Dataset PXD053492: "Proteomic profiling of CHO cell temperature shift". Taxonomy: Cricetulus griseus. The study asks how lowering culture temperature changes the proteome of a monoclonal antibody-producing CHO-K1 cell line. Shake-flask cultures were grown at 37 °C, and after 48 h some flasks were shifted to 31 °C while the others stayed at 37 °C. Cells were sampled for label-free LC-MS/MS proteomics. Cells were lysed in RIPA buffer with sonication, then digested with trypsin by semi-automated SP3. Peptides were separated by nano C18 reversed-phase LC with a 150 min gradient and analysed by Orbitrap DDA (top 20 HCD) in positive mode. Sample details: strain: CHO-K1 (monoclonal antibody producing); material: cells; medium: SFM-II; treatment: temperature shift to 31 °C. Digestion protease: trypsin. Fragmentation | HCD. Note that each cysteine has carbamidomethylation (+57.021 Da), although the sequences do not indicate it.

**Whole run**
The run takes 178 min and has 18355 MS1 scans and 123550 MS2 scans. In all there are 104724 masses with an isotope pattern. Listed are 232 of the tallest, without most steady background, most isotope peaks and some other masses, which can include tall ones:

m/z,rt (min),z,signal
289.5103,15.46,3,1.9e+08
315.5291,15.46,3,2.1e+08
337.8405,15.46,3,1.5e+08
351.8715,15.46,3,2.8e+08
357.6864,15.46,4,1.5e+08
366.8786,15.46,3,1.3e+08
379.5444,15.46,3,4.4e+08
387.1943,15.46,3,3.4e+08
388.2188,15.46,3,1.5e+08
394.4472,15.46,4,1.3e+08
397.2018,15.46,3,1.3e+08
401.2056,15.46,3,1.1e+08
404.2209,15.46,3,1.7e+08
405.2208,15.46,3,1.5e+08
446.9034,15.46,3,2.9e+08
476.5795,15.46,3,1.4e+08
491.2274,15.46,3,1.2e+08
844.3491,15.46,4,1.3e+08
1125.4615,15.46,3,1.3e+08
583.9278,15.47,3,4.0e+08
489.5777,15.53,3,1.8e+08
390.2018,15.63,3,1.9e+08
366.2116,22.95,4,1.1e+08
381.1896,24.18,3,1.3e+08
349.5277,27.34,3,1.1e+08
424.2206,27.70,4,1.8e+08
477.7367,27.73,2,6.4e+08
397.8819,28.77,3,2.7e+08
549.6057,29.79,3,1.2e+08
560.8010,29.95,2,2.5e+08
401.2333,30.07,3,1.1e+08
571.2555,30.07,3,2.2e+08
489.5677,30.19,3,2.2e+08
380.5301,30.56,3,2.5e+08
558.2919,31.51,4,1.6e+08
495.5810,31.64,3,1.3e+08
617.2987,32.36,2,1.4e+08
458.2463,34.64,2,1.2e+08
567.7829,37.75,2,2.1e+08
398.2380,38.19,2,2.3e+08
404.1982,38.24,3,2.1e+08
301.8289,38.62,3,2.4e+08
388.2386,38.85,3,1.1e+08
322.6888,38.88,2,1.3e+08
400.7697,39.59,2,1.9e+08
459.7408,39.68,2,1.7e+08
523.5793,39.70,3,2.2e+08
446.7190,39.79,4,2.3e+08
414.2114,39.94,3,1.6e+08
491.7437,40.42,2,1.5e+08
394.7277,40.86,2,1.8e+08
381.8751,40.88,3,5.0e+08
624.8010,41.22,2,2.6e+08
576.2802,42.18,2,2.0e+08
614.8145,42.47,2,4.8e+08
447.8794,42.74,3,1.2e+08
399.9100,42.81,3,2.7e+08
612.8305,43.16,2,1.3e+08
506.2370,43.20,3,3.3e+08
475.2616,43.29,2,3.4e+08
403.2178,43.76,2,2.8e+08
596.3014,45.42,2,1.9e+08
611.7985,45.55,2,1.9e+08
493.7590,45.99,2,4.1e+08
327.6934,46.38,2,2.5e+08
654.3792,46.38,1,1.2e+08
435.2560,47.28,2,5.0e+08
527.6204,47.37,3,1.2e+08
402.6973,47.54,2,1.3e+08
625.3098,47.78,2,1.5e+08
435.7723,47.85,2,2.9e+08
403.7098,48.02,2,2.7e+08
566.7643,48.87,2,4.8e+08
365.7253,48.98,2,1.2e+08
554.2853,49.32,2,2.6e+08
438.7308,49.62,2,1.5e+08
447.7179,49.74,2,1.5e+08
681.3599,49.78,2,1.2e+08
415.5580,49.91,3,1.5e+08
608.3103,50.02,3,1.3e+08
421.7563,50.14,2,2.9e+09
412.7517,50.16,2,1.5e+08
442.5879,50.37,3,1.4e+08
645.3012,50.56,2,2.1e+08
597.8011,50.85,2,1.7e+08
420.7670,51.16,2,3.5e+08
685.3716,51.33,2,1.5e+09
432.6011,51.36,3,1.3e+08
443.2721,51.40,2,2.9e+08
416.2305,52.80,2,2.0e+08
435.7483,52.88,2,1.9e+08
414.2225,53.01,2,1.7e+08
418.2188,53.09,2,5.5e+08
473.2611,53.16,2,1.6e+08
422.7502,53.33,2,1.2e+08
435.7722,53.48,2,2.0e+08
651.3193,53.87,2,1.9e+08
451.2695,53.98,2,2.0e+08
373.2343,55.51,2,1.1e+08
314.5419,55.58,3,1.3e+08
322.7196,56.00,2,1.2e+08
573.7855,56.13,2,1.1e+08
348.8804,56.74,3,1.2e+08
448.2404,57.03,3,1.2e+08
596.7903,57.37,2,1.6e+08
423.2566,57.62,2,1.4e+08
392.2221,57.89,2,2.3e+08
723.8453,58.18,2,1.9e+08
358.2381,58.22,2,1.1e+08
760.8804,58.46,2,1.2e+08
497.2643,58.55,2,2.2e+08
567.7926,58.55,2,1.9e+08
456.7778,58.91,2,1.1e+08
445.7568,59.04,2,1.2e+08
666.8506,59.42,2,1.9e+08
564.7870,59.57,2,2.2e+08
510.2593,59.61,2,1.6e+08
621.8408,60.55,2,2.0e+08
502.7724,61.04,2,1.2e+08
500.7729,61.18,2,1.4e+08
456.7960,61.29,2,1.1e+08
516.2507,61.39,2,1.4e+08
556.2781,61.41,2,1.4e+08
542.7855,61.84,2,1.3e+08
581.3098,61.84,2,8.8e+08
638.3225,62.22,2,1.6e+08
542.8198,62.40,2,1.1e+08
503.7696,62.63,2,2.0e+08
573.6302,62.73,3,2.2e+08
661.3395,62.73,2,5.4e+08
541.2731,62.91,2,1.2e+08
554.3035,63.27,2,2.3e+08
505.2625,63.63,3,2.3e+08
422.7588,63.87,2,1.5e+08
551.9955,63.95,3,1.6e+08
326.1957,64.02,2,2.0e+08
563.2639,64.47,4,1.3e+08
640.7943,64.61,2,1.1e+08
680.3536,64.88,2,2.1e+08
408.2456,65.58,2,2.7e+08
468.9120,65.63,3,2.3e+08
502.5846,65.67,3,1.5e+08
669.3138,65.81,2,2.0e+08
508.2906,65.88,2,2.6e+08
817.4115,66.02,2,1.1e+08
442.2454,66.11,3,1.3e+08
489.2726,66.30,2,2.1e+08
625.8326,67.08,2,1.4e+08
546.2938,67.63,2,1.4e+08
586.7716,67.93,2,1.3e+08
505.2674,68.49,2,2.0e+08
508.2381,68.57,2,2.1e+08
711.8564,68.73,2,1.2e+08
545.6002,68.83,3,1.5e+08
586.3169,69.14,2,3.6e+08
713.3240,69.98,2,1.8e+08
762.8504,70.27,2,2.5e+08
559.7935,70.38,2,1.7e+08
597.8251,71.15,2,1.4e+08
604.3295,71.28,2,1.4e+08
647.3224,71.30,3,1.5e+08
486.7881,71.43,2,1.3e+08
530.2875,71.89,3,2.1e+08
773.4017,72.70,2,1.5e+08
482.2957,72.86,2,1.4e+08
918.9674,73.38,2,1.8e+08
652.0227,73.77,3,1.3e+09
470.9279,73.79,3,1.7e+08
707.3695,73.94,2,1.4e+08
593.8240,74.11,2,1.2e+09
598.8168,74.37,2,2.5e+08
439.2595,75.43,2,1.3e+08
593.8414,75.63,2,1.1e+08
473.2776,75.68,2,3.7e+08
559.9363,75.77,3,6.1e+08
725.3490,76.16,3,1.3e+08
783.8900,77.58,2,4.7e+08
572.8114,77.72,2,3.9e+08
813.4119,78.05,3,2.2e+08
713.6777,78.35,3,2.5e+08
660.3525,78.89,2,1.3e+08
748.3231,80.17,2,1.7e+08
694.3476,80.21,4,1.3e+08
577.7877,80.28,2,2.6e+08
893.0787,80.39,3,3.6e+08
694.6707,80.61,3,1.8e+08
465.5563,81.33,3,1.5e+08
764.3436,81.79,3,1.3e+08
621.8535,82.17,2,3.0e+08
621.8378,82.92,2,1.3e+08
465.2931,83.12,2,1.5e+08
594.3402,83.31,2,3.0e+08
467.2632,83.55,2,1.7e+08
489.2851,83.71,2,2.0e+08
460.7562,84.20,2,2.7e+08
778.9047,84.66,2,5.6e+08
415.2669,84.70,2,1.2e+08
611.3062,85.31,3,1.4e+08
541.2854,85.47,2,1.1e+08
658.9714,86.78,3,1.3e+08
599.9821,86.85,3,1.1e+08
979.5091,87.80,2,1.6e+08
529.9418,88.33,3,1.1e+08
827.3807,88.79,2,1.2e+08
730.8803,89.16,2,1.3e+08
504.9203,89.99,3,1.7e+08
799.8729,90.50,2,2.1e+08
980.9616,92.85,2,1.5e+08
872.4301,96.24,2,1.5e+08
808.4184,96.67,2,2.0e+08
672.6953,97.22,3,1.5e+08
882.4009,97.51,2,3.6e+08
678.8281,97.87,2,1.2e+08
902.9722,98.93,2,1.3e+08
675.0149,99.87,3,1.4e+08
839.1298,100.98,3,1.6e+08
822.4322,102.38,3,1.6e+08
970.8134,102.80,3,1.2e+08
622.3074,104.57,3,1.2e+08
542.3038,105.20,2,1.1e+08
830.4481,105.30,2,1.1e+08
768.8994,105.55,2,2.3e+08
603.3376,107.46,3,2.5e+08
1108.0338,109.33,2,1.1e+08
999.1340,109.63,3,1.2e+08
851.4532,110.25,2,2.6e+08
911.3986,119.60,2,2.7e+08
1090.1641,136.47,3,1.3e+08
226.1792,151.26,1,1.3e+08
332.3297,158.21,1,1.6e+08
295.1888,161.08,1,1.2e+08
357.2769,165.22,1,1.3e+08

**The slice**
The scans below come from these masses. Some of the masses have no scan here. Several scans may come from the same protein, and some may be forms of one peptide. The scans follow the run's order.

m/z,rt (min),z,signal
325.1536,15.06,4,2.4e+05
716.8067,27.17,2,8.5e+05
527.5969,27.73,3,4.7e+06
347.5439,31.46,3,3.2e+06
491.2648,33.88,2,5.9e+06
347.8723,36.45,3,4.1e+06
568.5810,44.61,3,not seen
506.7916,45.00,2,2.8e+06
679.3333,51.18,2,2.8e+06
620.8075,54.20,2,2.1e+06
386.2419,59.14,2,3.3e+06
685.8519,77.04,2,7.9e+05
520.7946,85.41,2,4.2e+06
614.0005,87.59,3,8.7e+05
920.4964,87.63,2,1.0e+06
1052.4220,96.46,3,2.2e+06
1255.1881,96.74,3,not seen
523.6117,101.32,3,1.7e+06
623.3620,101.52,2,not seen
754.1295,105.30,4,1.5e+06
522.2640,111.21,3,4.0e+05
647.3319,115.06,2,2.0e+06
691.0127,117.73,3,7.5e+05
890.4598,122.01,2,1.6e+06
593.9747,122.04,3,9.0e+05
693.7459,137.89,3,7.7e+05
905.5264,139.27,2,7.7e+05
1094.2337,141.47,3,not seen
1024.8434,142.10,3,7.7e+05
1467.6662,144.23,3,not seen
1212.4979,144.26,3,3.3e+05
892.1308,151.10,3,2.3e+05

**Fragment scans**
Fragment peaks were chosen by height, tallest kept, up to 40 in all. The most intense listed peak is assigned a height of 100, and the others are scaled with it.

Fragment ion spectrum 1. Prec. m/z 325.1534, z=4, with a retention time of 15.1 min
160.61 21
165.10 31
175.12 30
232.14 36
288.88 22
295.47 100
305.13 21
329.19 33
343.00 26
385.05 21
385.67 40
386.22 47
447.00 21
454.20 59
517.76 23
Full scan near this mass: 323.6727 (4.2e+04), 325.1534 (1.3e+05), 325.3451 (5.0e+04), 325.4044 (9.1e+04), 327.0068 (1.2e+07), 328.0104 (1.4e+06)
Matched peaks:
y3++	165.10
y1	175.12
y2	232.14
y3	329.19
y7++	385.67
y4	386.22
y8++	454.20
Possible sequences:
1) HGPVHCSHGPGR (confidence 99%)
Source protein: Lysyl oxidase homolog 4 (Loxl4, A0A9J7FPG9)

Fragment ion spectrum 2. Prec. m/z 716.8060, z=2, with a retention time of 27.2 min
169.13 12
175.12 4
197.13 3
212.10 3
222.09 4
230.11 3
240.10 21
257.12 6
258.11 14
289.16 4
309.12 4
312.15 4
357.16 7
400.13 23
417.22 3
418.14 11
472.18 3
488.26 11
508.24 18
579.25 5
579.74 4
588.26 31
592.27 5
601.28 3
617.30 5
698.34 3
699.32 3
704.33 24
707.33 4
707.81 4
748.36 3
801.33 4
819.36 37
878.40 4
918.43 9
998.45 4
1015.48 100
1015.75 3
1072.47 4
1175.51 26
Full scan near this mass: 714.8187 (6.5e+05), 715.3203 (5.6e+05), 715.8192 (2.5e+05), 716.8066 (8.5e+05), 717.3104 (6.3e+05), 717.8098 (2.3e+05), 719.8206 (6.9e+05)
Matched peaks:
internal PV-CO	169.13
y1	175.12
internal PV	197.13
a2	230.11
b2-H2O	240.10
b2	258.11
y2	289.16
internal PVD	312.15
internal CPV	357.16
b3-H2O	400.13
y3	417.22
b3	418.14
y4	488.26
y9++	508.24
y10-H2O++	579.25
y10-NH3++	579.74
y10++	588.26
y5	617.30
y6	704.33
p-H2O++	707.81
y7-H2O	801.33
y7	819.36
y8	918.43
y9-NH3	998.45
y9	1015.48
y10	1175.51
Possible sequences:
1) EQCPVDSEAQNR (confidence 99%)
Source protein: Large subunit GTPase 1 homolog (Lsg1, G3GSI7)

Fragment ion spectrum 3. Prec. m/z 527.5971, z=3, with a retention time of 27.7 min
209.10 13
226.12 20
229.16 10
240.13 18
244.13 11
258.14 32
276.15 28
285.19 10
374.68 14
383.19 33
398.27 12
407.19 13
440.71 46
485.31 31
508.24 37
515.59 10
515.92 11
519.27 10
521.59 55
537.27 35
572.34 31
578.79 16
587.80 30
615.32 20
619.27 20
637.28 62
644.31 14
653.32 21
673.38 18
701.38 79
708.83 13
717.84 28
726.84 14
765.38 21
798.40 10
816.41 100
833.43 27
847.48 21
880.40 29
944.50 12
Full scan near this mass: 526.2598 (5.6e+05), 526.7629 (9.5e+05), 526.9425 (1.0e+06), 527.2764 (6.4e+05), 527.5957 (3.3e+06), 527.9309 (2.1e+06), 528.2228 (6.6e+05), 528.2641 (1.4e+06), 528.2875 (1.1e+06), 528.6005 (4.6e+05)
Matched peaks:
p-H2O+++	521.59
y4	572.34
y5	701.38
b6	765.38
y6-H2O	798.40
y6	816.41
b7	880.40
Possible sequences:
1) M[Oxidation]DLLYLDEHLFR (confidence 90%)
Source protein: E3 ubiquitin-protein ligase RNF213 (Rnf213, A0A9J7H2D3)

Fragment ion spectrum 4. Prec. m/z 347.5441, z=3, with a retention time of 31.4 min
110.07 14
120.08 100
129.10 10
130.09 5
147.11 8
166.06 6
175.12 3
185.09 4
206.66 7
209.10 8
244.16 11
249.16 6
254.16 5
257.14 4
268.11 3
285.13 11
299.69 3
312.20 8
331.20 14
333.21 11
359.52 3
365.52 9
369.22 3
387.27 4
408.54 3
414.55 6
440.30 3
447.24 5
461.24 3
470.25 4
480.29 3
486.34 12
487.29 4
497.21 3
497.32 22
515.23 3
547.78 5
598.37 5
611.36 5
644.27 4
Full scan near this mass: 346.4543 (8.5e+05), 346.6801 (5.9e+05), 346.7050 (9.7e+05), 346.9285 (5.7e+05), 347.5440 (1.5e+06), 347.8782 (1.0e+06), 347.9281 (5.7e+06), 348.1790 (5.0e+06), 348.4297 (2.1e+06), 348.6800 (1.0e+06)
Matched peaks:
y1-H2O	129.10
y1-NH3	130.09
y1	147.11
y2	244.16
y3	331.20
b4	440.30
y5	487.29
b6	611.36
Possible sequences:
1) IRGINGVSPK (confidence 90%)
Source protein: Large ribosomal subunit protein uL30 (Rpl7, A0A8C2QMC9)

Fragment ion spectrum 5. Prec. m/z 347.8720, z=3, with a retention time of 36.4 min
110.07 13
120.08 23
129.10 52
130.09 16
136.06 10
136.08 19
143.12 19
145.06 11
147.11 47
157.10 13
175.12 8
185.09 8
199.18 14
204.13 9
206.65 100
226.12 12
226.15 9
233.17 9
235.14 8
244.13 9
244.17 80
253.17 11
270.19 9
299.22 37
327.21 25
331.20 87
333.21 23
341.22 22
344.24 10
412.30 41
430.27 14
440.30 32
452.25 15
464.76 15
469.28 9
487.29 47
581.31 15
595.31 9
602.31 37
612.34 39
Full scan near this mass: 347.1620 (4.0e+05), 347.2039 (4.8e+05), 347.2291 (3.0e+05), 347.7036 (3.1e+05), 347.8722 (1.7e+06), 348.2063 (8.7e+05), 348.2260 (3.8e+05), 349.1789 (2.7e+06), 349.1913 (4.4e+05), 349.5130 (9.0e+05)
Against scan 4, the neutral mass is about 0.98 Da heavier. The peaks in common include that scan's b4, y1, y2, y3 and y5. Moved by the same mass: scan 4's b6 to 612.34.
Matched peaks:
y1-H2O	129.10
y1-NH3	130.09
y1	147.11
y3-H2O++	157.10
internal SP	185.09
y2-H2O	226.15
y5-H2O++	235.14
y2	244.17
b2-NH3	253.17
b2	270.19
a3	299.22
b3	327.21
y3	331.20
a4	412.30
y4	430.27
b4	440.30
y9++	464.76
y5-H2O	469.28
y5	487.29
y6	602.31
b6	612.34
Possible sequences:
1) IRGIN[Deamidated]GVSPK (confidence 99%)
Source protein: Large ribosomal subunit protein uL30 (Rpl7, A0A8C2QMC9)

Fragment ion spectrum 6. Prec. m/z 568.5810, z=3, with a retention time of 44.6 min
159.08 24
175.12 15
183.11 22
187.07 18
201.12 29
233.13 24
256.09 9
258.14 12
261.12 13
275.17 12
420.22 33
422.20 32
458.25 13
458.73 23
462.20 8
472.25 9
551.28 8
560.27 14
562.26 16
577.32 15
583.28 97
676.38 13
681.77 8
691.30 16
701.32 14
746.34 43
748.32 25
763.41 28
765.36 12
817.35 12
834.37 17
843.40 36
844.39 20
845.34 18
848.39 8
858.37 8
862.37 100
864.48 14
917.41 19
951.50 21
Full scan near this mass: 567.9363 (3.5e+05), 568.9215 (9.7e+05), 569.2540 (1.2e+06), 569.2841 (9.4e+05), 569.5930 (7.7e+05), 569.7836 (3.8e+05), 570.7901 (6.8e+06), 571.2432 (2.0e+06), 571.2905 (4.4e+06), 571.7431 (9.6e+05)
Matched peaks:
a2	201.12
y12++	681.77
y7	858.37
Possible sequences:
1) EVLCDGTADGECLHK (confidence 60%)
2) anything else (confidence 40%)
Source protein: E3 ubiquitin-protein ligase RNF213 (Rnf213, A0A9J7H2D3), if the peptide is right
Looks chimeric with: RFEEEGNPYYSSAR/3 at m/z 568.92, with y1 175.12, y4 420.22, b4 562.26, y5 583.28, b5 691.30, y6 746.34, b6 748.32, y7 843.40, b7 862.37

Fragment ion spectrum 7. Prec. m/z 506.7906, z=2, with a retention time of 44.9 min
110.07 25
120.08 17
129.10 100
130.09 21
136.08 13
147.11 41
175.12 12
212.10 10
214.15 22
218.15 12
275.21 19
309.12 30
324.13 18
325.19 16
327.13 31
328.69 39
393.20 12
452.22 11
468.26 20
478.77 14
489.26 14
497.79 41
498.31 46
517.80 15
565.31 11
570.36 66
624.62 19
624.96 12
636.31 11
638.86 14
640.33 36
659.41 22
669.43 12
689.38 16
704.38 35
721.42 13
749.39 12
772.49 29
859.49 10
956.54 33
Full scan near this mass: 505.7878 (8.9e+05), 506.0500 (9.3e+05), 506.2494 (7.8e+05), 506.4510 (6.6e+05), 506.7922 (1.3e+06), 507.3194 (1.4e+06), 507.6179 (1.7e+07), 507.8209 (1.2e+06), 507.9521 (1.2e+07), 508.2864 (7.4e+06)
Matched peaks:
y1-H2O	129.10
y1-NH3	130.09
y1	147.11
internal QVP	325.19
b3-NH3	327.13
p-H2O++	497.79
y5	570.36
b6-H2O	636.31
y6	669.43
b7-H2O	749.39
Possible sequences:
1) QSQVPNIVK (confidence 85%)
2) anything else (confidence 15%)
Source protein: Cullin-associated NEDD8-dissociated protein 1 isoform X2 (Cand1, A0A9J7F529)

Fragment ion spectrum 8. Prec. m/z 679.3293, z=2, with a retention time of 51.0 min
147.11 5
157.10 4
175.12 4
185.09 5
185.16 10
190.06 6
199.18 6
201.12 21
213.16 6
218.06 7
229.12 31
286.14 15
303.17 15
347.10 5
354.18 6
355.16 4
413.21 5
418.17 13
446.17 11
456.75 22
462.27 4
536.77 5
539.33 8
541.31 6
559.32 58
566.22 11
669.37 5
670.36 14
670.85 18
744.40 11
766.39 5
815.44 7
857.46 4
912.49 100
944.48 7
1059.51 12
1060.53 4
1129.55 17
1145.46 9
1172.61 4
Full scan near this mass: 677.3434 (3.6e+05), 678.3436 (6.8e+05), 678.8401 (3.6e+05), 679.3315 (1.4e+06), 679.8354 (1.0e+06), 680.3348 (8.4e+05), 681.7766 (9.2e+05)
Matched peaks:
y1	147.11
internal GC-CO	190.06
a2	201.12
internal GC	218.06
b2	229.12
b3	286.14
internal EGC	347.10
internal PAGQ	354.18
a4	418.17
b4	446.17
y9++	456.75
y4	462.27
y10++	536.77
y5	559.32
y6-NH3	670.36
y7	744.40
y8	815.44
y9	912.49
y11	1129.55
Possible sequences:
1) VEGCPAGQPPFAK (confidence 99%)
Source protein: Armadillo repeat containing 10 (Armc10, A0A8C2MY30)

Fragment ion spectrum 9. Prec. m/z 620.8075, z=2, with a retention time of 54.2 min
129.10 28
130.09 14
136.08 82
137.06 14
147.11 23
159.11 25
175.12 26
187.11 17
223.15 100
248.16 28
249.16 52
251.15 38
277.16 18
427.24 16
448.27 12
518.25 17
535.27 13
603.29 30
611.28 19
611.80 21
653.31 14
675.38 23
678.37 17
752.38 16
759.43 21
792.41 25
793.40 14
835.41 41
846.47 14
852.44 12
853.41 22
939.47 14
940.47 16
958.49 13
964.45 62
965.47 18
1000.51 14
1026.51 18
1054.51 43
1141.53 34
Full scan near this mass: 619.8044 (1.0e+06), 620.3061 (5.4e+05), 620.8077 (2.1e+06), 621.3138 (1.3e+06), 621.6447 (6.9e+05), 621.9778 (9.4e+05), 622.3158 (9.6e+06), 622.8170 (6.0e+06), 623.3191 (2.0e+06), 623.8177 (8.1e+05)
Matched peaks:
y1-H2O	129.10
y1-NH3	130.09
y1	147.11
a2	159.11
b2	187.11
y2	248.16
y4	448.27
p-H2O++	611.80
y6	678.37
y7	792.41
y8	939.47
y9	1054.51
y10	1141.53
Possible sequences:
1) VSDFNTELSTK (confidence 99%)
Source protein: E3 ubiquitin-protein ligase RNF213 (Rnf213, A0A9J7H2D3)

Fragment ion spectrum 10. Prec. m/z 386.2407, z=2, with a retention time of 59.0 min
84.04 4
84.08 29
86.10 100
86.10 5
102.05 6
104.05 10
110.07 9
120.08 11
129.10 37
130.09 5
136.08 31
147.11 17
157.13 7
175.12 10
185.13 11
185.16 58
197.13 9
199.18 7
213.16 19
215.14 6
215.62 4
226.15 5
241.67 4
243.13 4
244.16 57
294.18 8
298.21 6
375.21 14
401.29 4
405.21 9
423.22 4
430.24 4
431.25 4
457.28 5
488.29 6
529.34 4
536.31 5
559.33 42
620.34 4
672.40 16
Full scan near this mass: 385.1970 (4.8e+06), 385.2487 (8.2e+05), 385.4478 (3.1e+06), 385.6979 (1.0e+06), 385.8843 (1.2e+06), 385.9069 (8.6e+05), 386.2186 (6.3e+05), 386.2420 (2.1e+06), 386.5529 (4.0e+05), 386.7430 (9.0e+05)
Matched peaks:
imm(K-NH3)	84.08
imm(L/I)	86.10
imm(M)	104.05
y1-H2O	129.10
y1-NH3	130.09
y1	147.11
internal LA-CO	157.13
internal LA	185.13
a2	185.16
b2	213.16
y2-H2O	226.15
y2	244.16
internal LAI	298.21
y3	375.21
y4	488.29
y5	559.33
y6	672.40
Possible sequences:
1) VLAIMPK (confidence 99%)
Source protein: Armadillo repeat containing 10 (Armc10, A0A8C2MY30)
Looks chimeric with: SKGIAYIEFK/3 at m/z 385.88, with y2 294.18, y3 423.22, b5 457.28, y4 536.31, b6 620.34

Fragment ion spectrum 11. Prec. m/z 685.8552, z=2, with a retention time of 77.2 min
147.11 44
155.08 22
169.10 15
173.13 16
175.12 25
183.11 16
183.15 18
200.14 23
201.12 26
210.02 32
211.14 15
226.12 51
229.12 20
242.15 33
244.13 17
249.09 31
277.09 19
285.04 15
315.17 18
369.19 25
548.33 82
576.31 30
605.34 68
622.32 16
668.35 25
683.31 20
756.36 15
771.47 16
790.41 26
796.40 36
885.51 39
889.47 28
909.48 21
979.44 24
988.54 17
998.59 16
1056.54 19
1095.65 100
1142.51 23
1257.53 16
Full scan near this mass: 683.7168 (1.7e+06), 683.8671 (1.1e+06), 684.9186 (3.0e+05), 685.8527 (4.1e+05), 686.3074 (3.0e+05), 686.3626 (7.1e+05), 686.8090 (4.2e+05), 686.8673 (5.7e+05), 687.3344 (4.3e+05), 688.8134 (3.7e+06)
Matched peaks:
b2-H2O	155.08
b3-H2O	226.12
b3	244.13
b4	315.17
y3	369.19
y6	683.31
y7	796.40
y8	909.48
y9	1056.54
Possible sequences:
1) ATAAFILANEHNV (confidence 99%)
Source protein: Importin-5 (Ipo5, A0A9J7F3T2)

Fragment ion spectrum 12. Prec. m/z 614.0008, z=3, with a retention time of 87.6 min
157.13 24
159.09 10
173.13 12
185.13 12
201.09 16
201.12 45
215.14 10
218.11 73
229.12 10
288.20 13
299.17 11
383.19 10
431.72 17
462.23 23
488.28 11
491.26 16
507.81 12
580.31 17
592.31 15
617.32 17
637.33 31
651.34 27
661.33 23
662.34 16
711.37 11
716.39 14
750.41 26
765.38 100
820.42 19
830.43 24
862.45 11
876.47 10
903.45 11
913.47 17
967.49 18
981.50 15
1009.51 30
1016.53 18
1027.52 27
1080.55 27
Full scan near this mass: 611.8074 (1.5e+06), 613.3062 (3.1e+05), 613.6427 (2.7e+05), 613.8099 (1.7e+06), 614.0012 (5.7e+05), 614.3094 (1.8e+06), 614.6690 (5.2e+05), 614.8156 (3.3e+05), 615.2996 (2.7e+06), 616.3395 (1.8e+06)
Matched peaks:
a2	157.13
b2	185.13
b3	299.17
y4	488.28
b6-NH3	580.31
y5	617.32
b7	711.37
y6	716.39
y7	830.43
y16-NH3++	876.47
y9	1016.53
Possible sequences:
1) ALNALNNLSVNVENQVK (confidence 99%)
Source protein: Armadillo repeat containing 10 (Armc10, A0A8C2MY30)
Looks chimeric with: DITIHANPFAQ/2 at m/z 613.81, with y2 218.11, b2 229.12, y4 462.23, b6 651.34, b7 765.38, b9 1009.51, b10 1080.55

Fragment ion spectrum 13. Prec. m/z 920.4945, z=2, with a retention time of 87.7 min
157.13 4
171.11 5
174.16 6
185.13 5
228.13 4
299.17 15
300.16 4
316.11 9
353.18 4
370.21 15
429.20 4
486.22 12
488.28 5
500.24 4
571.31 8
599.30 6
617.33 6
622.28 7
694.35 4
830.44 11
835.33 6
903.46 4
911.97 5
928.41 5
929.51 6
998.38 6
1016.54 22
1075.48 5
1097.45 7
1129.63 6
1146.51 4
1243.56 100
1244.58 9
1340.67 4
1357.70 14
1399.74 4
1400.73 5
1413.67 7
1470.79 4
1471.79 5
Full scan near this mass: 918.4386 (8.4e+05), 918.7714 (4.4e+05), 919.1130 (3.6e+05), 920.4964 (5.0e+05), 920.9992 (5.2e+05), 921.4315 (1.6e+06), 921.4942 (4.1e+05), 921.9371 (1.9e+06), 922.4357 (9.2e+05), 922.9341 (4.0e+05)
The same neutral mass as scan 12, at another charge and at about the same time. The peaks in common include that scan's b2, b3, y4, y5, y7 and y9.
Matched peaks:
a2	157.13
b2	185.13
b3	299.17
b4-NH3	353.18
b4	370.21
y4	488.28
y5	617.33
b7-NH3	694.35
y7	830.44
p-NH3++	911.97
y8	929.51
y9	1016.54
y10	1129.63
y12-NH3	1340.67
y12	1357.70
y13	1470.79
y13 M+1	1471.79
Possible sequences:
1) ALNALNNLSVNVENQVK (confidence 99%)
Source protein: Armadillo repeat containing 10 (Armc10, A0A8C2MY30)
Looks chimeric with: AVEEGIPAFTCEEYVK/2 at m/z 921.43, with b2 171.11, b3 300.16, b4 429.20, b5 486.22, b6 599.30, y8 1075.48, y9 1146.51, y10 1243.56, y12 1413.67

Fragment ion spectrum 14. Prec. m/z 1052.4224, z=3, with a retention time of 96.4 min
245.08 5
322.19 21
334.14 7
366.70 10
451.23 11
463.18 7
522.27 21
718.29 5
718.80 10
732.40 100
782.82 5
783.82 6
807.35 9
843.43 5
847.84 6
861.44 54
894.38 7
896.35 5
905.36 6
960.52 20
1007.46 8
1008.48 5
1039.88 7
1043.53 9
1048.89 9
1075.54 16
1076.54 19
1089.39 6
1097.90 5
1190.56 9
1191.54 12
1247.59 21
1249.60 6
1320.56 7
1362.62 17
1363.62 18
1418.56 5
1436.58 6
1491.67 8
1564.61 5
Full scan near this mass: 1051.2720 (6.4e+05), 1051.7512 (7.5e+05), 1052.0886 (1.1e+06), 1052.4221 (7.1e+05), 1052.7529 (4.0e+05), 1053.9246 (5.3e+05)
Matched peaks: no ion series assigned
Possible sequences: unknown

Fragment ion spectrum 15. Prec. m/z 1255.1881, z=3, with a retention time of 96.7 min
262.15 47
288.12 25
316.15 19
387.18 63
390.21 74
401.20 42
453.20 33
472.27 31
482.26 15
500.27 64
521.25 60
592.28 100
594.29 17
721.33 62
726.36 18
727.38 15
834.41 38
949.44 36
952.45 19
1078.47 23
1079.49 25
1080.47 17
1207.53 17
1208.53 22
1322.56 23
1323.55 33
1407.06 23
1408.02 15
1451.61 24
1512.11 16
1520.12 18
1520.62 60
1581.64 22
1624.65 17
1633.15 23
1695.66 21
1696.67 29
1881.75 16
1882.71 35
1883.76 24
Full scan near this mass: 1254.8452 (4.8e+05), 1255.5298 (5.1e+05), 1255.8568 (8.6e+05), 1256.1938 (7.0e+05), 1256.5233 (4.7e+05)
Matched peaks:
y2	262.15
internal TDA	288.12
b3	316.15
b4	387.18
y3	390.21
internal TDAL	401.20
internal PEPE	453.20
a5	472.27
b5-H2O	482.26
b5	500.27
y4	521.25
y5	592.28
y6	721.33
b7	726.36
y7	834.41
y8	949.44
b9	952.45
y9	1078.47
y10	1207.53
y10 M+1	1208.53
y11	1322.56
y12	1451.61
y14	1695.66
y14 M+1	1696.67
y16	1881.75
Possible sequences:
1) VTDALPEPEPSGAMAASEEGEDEEDEEDLEAMQSR (confidence 99%)
Source protein: RING finger protein 103 (I79_010850, G3HJK3)

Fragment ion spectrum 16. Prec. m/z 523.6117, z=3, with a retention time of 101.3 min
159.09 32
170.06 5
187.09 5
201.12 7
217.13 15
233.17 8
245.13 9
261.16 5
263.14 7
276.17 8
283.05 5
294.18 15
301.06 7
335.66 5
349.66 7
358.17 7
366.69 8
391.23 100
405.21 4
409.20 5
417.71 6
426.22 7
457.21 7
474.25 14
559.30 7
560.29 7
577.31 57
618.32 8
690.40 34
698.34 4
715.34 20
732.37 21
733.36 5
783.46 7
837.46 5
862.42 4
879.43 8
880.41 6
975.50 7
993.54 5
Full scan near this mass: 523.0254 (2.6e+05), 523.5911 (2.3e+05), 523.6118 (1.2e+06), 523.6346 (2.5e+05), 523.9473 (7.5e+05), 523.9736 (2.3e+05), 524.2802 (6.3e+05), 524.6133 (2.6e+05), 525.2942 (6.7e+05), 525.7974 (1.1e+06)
Matched peaks:
imm(W)	159.09
internal PF-CO	217.13
internal FL-CO	233.17
internal PF	245.13
internal FL	261.16
b2	276.17
y2	294.18
b6-NH3++	358.17
b6++	366.69
y3	391.23
b3	405.21
y4-H2O	559.30
y4-NH3	560.29
y4	577.31
b5	618.32
y5	690.40
b6-NH3	715.34
b6	732.37
y6	837.46
b7-NH3	862.42
b7	879.43
b8-NH3	975.50
Possible sequences:
1) FKEVNNFLWPFK (confidence 99%)
Source protein: Large ribosomal subunit protein uL30 (Rpl7, A0A8C2QMC9)

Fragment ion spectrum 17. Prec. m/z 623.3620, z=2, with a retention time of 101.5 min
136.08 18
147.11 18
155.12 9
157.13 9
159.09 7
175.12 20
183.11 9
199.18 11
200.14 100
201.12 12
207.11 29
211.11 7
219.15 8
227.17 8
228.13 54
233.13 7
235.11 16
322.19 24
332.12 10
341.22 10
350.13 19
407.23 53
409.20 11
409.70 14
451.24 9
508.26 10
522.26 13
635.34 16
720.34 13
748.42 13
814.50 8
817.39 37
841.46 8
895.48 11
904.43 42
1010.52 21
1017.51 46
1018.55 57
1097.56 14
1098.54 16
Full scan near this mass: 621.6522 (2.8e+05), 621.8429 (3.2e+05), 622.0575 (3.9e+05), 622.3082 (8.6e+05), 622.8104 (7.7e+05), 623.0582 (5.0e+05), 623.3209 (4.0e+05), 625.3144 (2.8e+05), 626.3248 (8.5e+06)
Matched peaks:
y1	147.11
a2	200.14
b2-NH3	211.11
b2	228.13
y7	814.50
Possible sequences:
1) VQGFLQALELK (confidence 90%)
Source protein: Alkyl transferase (Dhdds, A0A061IHF3)
Looks chimeric with: FSDFLLDPYK/2 at m/z 622.81, with b2 235.11, b3 350.13, y3 407.23, y4 522.26, y5 635.34, y6 748.42, y8 1010.52, y9 1097.56

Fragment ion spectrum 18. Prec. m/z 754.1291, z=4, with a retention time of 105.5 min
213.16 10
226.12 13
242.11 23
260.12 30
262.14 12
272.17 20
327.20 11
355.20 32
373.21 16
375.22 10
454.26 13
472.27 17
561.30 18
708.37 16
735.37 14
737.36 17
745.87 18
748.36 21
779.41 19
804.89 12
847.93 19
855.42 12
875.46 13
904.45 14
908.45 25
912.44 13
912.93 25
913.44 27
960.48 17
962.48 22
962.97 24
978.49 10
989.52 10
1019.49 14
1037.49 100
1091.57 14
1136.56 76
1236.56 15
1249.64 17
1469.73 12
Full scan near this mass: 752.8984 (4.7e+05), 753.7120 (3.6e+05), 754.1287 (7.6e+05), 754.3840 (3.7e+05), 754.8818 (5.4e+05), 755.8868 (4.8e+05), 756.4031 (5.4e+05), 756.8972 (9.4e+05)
Matched peaks:
y12++	748.36
y13++	804.89
y14++	855.42
y7	875.46
y15++	912.93
b8-NH3	960.48
y16++	962.48
Possible sequences:
1) VKEYQVETIVDTLCTN[Deamidated]MLSDKEQLR (confidence 45%)
2) VKEYQVETIVDTLCTNMLSDKEQ[Deamidated]LR (confidence 15%)
3) VKEYQ[Deamidated]VETIVDTLCTNMLSDKEQLR (confidence 10%)
4) anything else (confidence 30%)
Localization is not certain.
Source protein: Cullin-associated NEDD8-dissociated protein 1 isoform X2 (Cand1, A0A9J7F529), if the peptide is right

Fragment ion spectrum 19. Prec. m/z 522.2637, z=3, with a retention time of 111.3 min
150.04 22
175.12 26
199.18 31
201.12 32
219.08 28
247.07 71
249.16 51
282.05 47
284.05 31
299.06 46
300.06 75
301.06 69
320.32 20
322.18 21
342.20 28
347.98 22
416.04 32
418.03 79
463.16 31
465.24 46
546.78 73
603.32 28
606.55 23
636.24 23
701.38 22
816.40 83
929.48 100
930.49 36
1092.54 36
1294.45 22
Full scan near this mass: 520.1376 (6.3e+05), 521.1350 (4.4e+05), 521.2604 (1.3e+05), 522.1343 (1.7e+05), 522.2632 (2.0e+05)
Matched peaks:
y1	175.12
a2	219.08
b2	247.07
y2	322.18
internal DLL	342.20
y7++	465.24
y8++	546.78
y9++	603.32
y6	816.40
y7	929.48
y8	1092.54
Possible sequences:
1) MDLLYLDEHLFR (confidence 99%)
Source protein: E3 ubiquitin-protein ligase RNF213 (Rnf213, A0A9J7H2D3)

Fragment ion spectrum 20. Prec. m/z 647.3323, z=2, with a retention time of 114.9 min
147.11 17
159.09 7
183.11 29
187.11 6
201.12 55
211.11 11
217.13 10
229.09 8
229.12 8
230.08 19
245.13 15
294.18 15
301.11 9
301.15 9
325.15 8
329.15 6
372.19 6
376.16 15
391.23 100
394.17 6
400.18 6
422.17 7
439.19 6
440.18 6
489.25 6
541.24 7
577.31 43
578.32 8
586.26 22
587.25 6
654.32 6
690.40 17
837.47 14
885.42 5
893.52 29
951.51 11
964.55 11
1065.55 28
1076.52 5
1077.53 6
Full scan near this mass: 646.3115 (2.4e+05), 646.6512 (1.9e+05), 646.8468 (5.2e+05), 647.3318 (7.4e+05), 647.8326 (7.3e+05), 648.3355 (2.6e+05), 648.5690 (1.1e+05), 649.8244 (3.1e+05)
Compared with scan 16, this peptide measures about 275.16 Da lighter. The peaks in common include that scan's y2, y3, y4, y5 and y6.
Matched peaks:
y1	147.11
imm(W)	159.09
a2	201.12
b2-H2O	211.11
internal PF-CO	217.13
internal NN	229.09
b2	229.12
internal PF	245.13
y2	294.18
b3-H2O	325.15
internal NNF	376.16
y3	391.23
b4-H2O	439.19
b4-NH3	440.18
internal NNFL	489.25
y4	577.31
b5-H2O	586.26
y5	690.40
y6	837.47
b7-H2O	885.42
y7	951.51
y8	1065.55
Possible sequences:
1) EVNNFLWPFK (confidence 99%)
Source protein: Large ribosomal subunit protein uL30 (Rpl7, A0A8C2QMC9)

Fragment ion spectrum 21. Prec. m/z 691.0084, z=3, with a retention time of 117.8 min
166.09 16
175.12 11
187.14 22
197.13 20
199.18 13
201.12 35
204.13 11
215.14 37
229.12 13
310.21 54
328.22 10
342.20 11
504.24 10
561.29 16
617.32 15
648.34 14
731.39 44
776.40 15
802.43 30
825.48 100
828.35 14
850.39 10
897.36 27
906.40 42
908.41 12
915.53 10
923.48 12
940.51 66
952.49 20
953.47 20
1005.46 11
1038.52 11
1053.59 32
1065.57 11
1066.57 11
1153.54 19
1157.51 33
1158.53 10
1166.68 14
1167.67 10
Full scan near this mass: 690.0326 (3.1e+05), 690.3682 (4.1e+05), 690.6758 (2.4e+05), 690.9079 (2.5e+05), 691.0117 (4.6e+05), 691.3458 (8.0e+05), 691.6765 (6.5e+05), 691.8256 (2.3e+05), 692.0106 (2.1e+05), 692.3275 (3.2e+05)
Matched peaks:
y1	175.12
y4	504.24
y5	617.32
y7	906.40
b8	953.47
y8	1005.46
b9	1066.57
Possible sequences:
1) FSHPEILQ[Deamidated]LVCELEAER (confidence 60%)
2) FSHPEILQLVCELEAER as its M+1 isotope (confidence 20%)
3) anything else (confidence 20%)
A deamidated peptide is hard to tell from a heavier isotope of the unmodified one.
Source protein: 5'-deoxynucleotidase HDDC2 (Hddc2, A0A8C2MQI1)

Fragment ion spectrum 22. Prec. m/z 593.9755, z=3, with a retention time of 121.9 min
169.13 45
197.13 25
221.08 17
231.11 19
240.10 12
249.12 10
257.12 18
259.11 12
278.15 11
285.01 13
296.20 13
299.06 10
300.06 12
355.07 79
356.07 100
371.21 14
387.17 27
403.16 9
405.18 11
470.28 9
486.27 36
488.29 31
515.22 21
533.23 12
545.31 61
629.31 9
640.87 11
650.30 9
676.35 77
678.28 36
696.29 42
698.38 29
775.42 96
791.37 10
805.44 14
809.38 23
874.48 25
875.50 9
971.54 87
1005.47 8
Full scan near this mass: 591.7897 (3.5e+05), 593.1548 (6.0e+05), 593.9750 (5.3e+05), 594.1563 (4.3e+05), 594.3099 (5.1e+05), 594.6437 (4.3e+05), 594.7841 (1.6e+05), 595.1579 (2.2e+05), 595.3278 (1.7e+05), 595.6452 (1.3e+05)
Matched peaks:
internal PV-CO	169.13
internal PV	197.13
internal VM	231.11
a2	249.12
internal QQ	257.12
b2-H2O	259.11
y2	278.15
internal PVV	296.20
b3-H2O	387.17
b3	405.18
y9++	486.27
y4	488.29
b4-H2O	515.22
b4	533.23
y5	545.31
y6	676.35
b5-H2O	678.28
b5	696.29
y7	775.42
b6-H2O	791.37
b6	809.38
y8	874.48
y9	971.54
Possible sequences:
1) EFQQYLPVVMGPLMK (confidence 99%)
Source protein: Importin-5 (Ipo5, A0A9J7F3T2)

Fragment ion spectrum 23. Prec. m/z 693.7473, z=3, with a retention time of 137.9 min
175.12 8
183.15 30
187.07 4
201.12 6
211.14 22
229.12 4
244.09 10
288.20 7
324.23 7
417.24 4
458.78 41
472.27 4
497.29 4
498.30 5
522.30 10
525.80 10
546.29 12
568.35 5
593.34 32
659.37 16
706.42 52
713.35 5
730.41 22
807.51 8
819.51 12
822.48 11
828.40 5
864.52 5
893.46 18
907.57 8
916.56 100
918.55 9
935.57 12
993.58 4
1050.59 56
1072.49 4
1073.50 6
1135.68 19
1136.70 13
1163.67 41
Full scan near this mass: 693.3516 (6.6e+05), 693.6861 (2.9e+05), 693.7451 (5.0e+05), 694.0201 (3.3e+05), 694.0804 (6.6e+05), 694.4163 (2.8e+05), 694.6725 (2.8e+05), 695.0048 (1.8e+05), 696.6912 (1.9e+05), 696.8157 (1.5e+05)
Matched peaks:
y1	175.12
internal LP-CO	183.15
internal GE	187.07
a2	201.12
internal LP	211.14
b2	229.12
internal GEG	244.09
y2	288.20
internal LPI	324.23
y8++	458.78
b9++	497.29
b4	498.30
y4	522.30
b10++	525.80
y5	593.34
y6	706.42
b7	807.51
y7	819.51
b8	864.52
y8	916.56
b9	993.58
b10	1050.59
a11	1135.68
b11	1163.67
Possible sequences:
1) IDLRPVLGEGLPILASFLR (confidence 99%)
Source protein: Cullin-associated NEDD8-dissociated protein 1 isoform X2 (Cand1, A0A9J7F529)
Looks chimeric with: GAGGEDLIMLDIYAIEELR/3 at m/z 693.35, with y3 417.24, y4 546.29, y5 659.37, b8 713.35, y6 730.41, b11 1072.49

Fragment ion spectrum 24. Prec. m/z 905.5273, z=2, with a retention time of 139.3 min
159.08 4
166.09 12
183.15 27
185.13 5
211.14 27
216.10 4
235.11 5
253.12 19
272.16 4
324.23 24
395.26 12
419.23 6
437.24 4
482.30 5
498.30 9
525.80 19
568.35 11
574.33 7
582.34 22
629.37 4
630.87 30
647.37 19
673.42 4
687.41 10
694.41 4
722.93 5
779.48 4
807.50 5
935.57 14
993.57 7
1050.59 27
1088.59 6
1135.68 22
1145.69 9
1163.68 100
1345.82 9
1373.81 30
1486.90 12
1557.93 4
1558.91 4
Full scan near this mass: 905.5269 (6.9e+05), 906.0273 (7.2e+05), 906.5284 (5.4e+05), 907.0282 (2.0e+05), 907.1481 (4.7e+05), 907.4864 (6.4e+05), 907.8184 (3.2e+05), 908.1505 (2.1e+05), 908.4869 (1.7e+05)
Against scan 23, this peptide measures about 269.18 Da lighter. Recurring here: that scan's b4, b7, b9, b10, b10++ and b11. Shifted by that mass: that scan's y4 to 253.12 (y2 here), y6 to 437.24 (y4 here), y8 to 647.37 (y6 here).
Matched peaks:
internal AS	159.08
y1	166.09
internal LP-CO	183.15
internal LA	185.13
internal LP	211.14
y2-H2O	235.11
y2	253.12
internal LAS	272.16
internal LPI	324.23
internal PILA	395.26
y4-H2O	419.23
y4	437.24
internal PILAS	482.30
b4	498.30
b10++	525.80
b11++	582.34
y6-H2O	629.37
b12++	630.87
y6	647.37
b13++	687.41
b15++	779.48
b7	807.50
b9	993.57
b10	1050.59
a11	1135.68
b11	1163.68
a13	1345.82
b13	1373.81
b14	1486.90
b15	1557.93
Possible sequences:
1) IDLRPVLGEGLPILASF (confidence 99%)
Source protein: Cullin-associated NEDD8-dissociated protein 1 isoform X2 (Cand1, A0A9J7F529)

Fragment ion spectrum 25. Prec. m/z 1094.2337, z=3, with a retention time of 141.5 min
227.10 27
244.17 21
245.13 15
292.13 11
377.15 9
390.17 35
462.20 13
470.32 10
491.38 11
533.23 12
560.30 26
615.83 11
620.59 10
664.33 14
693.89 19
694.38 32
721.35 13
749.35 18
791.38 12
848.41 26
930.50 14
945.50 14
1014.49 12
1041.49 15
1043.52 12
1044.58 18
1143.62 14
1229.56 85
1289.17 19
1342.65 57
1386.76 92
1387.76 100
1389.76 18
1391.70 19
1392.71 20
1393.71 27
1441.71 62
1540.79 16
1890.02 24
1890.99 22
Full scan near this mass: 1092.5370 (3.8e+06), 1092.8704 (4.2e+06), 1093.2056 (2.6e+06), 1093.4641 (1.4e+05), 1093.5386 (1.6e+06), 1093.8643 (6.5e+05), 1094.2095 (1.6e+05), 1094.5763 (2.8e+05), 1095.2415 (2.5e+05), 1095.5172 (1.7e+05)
Matched peaks:
y2	244.17
internal PEY	390.17
b5-H2O	462.20
b6-H2O	533.23
y5	560.30
b7	664.33
y12++	694.38
b8	721.35
y16++	945.50
y10	1143.62
y12	1387.76
b15	1391.70
y26-NH3++	1392.71
y16	1890.02
Possible sequences:
1) SAASYALGSISVGNLPEYLPFVLQ[Deamidated]EITSQPK (confidence 25%)
2) anything else (confidence 75%)
Source protein: Cullin-associated NEDD8-dissociated protein 1 isoform X2 (Cand1, A0A9J7F529), if the peptide is right

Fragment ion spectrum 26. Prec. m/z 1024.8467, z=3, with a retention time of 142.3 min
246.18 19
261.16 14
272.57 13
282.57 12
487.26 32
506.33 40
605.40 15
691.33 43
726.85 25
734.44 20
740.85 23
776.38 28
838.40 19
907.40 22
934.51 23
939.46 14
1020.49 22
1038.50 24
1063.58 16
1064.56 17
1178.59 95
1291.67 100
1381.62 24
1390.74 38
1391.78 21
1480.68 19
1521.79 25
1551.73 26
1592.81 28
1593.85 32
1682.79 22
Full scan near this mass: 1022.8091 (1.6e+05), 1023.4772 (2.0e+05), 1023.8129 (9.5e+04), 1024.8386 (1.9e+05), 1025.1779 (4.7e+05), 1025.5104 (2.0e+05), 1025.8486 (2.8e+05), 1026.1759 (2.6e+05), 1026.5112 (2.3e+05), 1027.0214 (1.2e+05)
Matched peaks:
y2	246.18
y4	506.33
y5	605.40
b13++	691.33
y6	734.44
b14++	740.85
b15++	776.38
b8	838.40
b9-H2O	907.40
b18-NH3++	939.46
b10-H2O	1020.49
b10	1038.50
y9	1063.58
y10	1178.59
y11	1291.67
b13	1381.62
y12	1390.74
y13	1521.79
b15	1551.73
y14	1592.81
b16	1682.79
Possible sequences:
1) VMAHSSPQSILDDVAMVLDEEAEVFIVK (confidence 90%)
Source protein: RNA-binding protein 25 (I79_012288, G3HNF0)

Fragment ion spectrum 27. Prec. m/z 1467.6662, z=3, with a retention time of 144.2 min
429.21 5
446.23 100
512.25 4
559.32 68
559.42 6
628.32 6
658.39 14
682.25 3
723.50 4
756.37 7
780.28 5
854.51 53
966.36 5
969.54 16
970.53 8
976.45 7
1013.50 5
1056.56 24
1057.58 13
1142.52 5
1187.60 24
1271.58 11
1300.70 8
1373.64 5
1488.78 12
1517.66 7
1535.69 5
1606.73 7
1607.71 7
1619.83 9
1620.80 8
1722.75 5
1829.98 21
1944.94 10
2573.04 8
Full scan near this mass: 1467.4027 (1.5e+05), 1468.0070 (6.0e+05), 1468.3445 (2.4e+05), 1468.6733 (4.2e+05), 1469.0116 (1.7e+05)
Matched peaks:
y4-NH3	429.21
y4	446.23
y5	559.32
b6	628.32
y6	658.39
y8	854.51
y9	969.54
b9	1013.50
y10	1056.56
b10	1142.52
y11	1187.60
b11	1271.58
y12	1300.70
y14	1488.78
b13-H2O	1517.66
b13	1535.69
b14	1606.73
y15	1619.83
y17	1829.98
y18	1944.94
Possible sequences:
1) SLADLQQQEEETYADACDEFLDPIMSTLMSDPVVLPSSR (confidence 90%)
Source protein: Ubiquitin conjugation factor E4 (Ube4a, G3I5R8)

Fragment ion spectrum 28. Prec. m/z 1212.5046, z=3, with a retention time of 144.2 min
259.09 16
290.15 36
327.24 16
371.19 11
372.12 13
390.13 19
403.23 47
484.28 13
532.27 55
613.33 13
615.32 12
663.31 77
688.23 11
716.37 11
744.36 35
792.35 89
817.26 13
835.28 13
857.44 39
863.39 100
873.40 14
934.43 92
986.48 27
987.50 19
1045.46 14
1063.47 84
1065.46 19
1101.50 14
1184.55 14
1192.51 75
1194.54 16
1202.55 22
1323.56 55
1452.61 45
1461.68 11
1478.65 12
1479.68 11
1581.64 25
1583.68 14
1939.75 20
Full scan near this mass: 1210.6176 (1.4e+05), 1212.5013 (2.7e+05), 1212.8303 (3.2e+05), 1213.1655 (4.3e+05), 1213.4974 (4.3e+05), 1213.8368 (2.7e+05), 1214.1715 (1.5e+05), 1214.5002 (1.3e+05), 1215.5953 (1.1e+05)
Matched peaks:
internal EE	259.09
y2	290.15
internal EEM-H2O	372.12
internal EEM	390.13
y3	403.23
b5	484.28
y4	532.27
b6	613.33
y5	663.31
a7	716.37
b7	744.36
y6	792.35
b8	857.44
y7	863.39
y8	934.43
b9	986.48
y9-H2O	1045.46
y9	1063.47
b10	1101.50
b11-H2O	1184.55
y10	1192.51
b11	1202.55
y11	1323.56
y12	1452.61
b13	1478.65
y13	1581.64
y16	1939.75
Possible sequences:
1) AGIIEEMLEDTFESMDDQEEMEEAAEMEIDR (confidence 90%)
Source protein: RING finger protein 103 (I79_010850, G3HJK3)

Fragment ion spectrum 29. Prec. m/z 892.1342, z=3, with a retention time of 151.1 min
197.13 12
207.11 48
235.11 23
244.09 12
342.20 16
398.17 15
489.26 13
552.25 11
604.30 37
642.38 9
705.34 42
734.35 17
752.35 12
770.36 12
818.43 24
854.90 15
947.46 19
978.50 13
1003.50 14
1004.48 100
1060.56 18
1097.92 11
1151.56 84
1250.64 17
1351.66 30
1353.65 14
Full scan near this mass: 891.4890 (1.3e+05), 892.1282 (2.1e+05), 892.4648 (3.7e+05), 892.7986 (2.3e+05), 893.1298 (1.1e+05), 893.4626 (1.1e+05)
Matched peaks:
a2	207.11
b2	235.11
internal EN	244.09
internal LID	342.20
b3	398.17
y4	489.26
b5-H2O	552.25
y5	604.30
y6	705.34
b7-H2O	752.35
b7	770.36
y7	818.43
y8	947.46
y9	1004.48
y10	1151.56
y11	1250.64
y12	1351.66
Possible sequences:
1) SFYTASLLIDVITVFGELTDENVK (confidence 99%)
Source protein: Vacuolar protein sorting-associated protein VTA1 homolog (Vta1, G3HAV4)

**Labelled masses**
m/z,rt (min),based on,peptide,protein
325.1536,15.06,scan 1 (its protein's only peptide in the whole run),HGPVHCSHGPGR,Loxl4 (rests on one peptide)
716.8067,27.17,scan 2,EQCPVDSEAQNR,Lsg1
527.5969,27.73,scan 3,M[Oxidation]DLLYLDEHLFR,Rnf213
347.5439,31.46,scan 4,IRGINGVSPK,Rpl7
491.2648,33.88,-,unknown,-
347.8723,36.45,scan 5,IRGIN[Deamidated]GVSPK,Rpl7
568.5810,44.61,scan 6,EVLCDGTADGECLHK (uncertain),"Rnf213, if the peptide is right"
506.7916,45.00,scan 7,QSQVPNIVK,Cand1
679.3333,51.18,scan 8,VEGCPAGQPPFAK,Armc10
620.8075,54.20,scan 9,VSDFNTELSTK,Rnf213
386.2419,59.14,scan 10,VLAIMPK,Armc10
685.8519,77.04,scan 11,ATAAFILANEHNV,Ipo5
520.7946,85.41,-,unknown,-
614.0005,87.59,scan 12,ALNALNNLSVNVENQVK,Armc10
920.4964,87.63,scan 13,ALNALNNLSVNVENQVK,Armc10
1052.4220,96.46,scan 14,unknown,-
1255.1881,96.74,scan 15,VTDALPEPEPSGAMAASEEGEDEEDEEDLEAMQSR,RING finger protein 103 (G3HJK3)
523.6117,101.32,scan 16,FKEVNNFLWPFK,Rpl7
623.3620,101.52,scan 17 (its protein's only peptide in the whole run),VQGFLQALELK,Dhdds (rests on one peptide)
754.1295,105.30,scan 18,VKEYQVETIVDTLCTN[Deamidated]MLSDKEQLR (only a guess),"Cand1, if the peptide is right"
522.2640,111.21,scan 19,MDLLYLDEHLFR,Rnf213
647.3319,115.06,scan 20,EVNNFLWPFK,Rpl7
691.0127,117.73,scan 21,FSHPEILQ[Deamidated]LVCELEAER (uncertain),Hddc2
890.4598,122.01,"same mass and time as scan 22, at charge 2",EFQQYLPVVMGPLMK,Ipo5
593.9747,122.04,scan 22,EFQQYLPVVMGPLMK,Ipo5
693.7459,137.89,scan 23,IDLRPVLGEGLPILASFLR,Cand1
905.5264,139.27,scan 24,IDLRPVLGEGLPILASF,Cand1
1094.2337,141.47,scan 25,SAASYALGSISVGNLPEYLPFVLQ[Deamidated]EITSQPK (only a guess),"Cand1, if the peptide is right"
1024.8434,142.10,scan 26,VMAHSSPQSILDDVAMVLDEEAEVFIVK,RNA-binding protein 25 (G3HNF0)
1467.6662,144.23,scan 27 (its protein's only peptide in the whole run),SLADLQQQEEETYADACDEFLDPIMSTLMSDPVVLPSSR,Ube4a (rests on one peptide)
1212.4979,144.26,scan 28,AGIIEEMLEDTFESMDDQEEMEEAAEMEIDR,RING finger protein 103 (G3HJK3)
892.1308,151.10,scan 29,SFYTASLLIDVITVFGELTDENVK,Vta1

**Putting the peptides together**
- Scans 3, 9 and 19: 2 peptides of E3 ubiquitin-protein ligase RNF213 (Rnf213, A0A9J7H2D3). These scans cover residues 782-793 and 4670-4680 of its 5214 residues. Scan 6 may belong here too.
- Scans 4, 5, 16 and 20: 3 peptides of Large ribosomal subunit protein uL30 (Rpl7, A0A8C2QMC9). These scans cover residues 95-104 and 201-212 of its 248 residues.
- Scans 7, 23 and 24: 3 peptides of Cullin-associated NEDD8-dissociated protein 1 isoform X2 (Cand1, A0A9J7F529). These scans cover residues 429-437 and 642-660 of its 1230 residues. Scans 18 and 25 may belong here too.
- Scans 8, 10, 12 and 13: 3 peptides of Armadillo repeat containing 10 (Armc10, A0A8C2MY30). These scans cover residues 121-137, 256-268 and 299-305 of its 306 residues.
- Scans 11 and 22: 2 peptides of Importin-5 (Ipo5, A0A9J7F3T2). These scans cover residues 168-180 and 590-604 of its 1069 residues.
- Scans 15 and 28: 2 peptides of RING finger protein 103 (I79_010850, G3HJK3). These scans cover residues 655-685 and 702-736 of its 742 residues.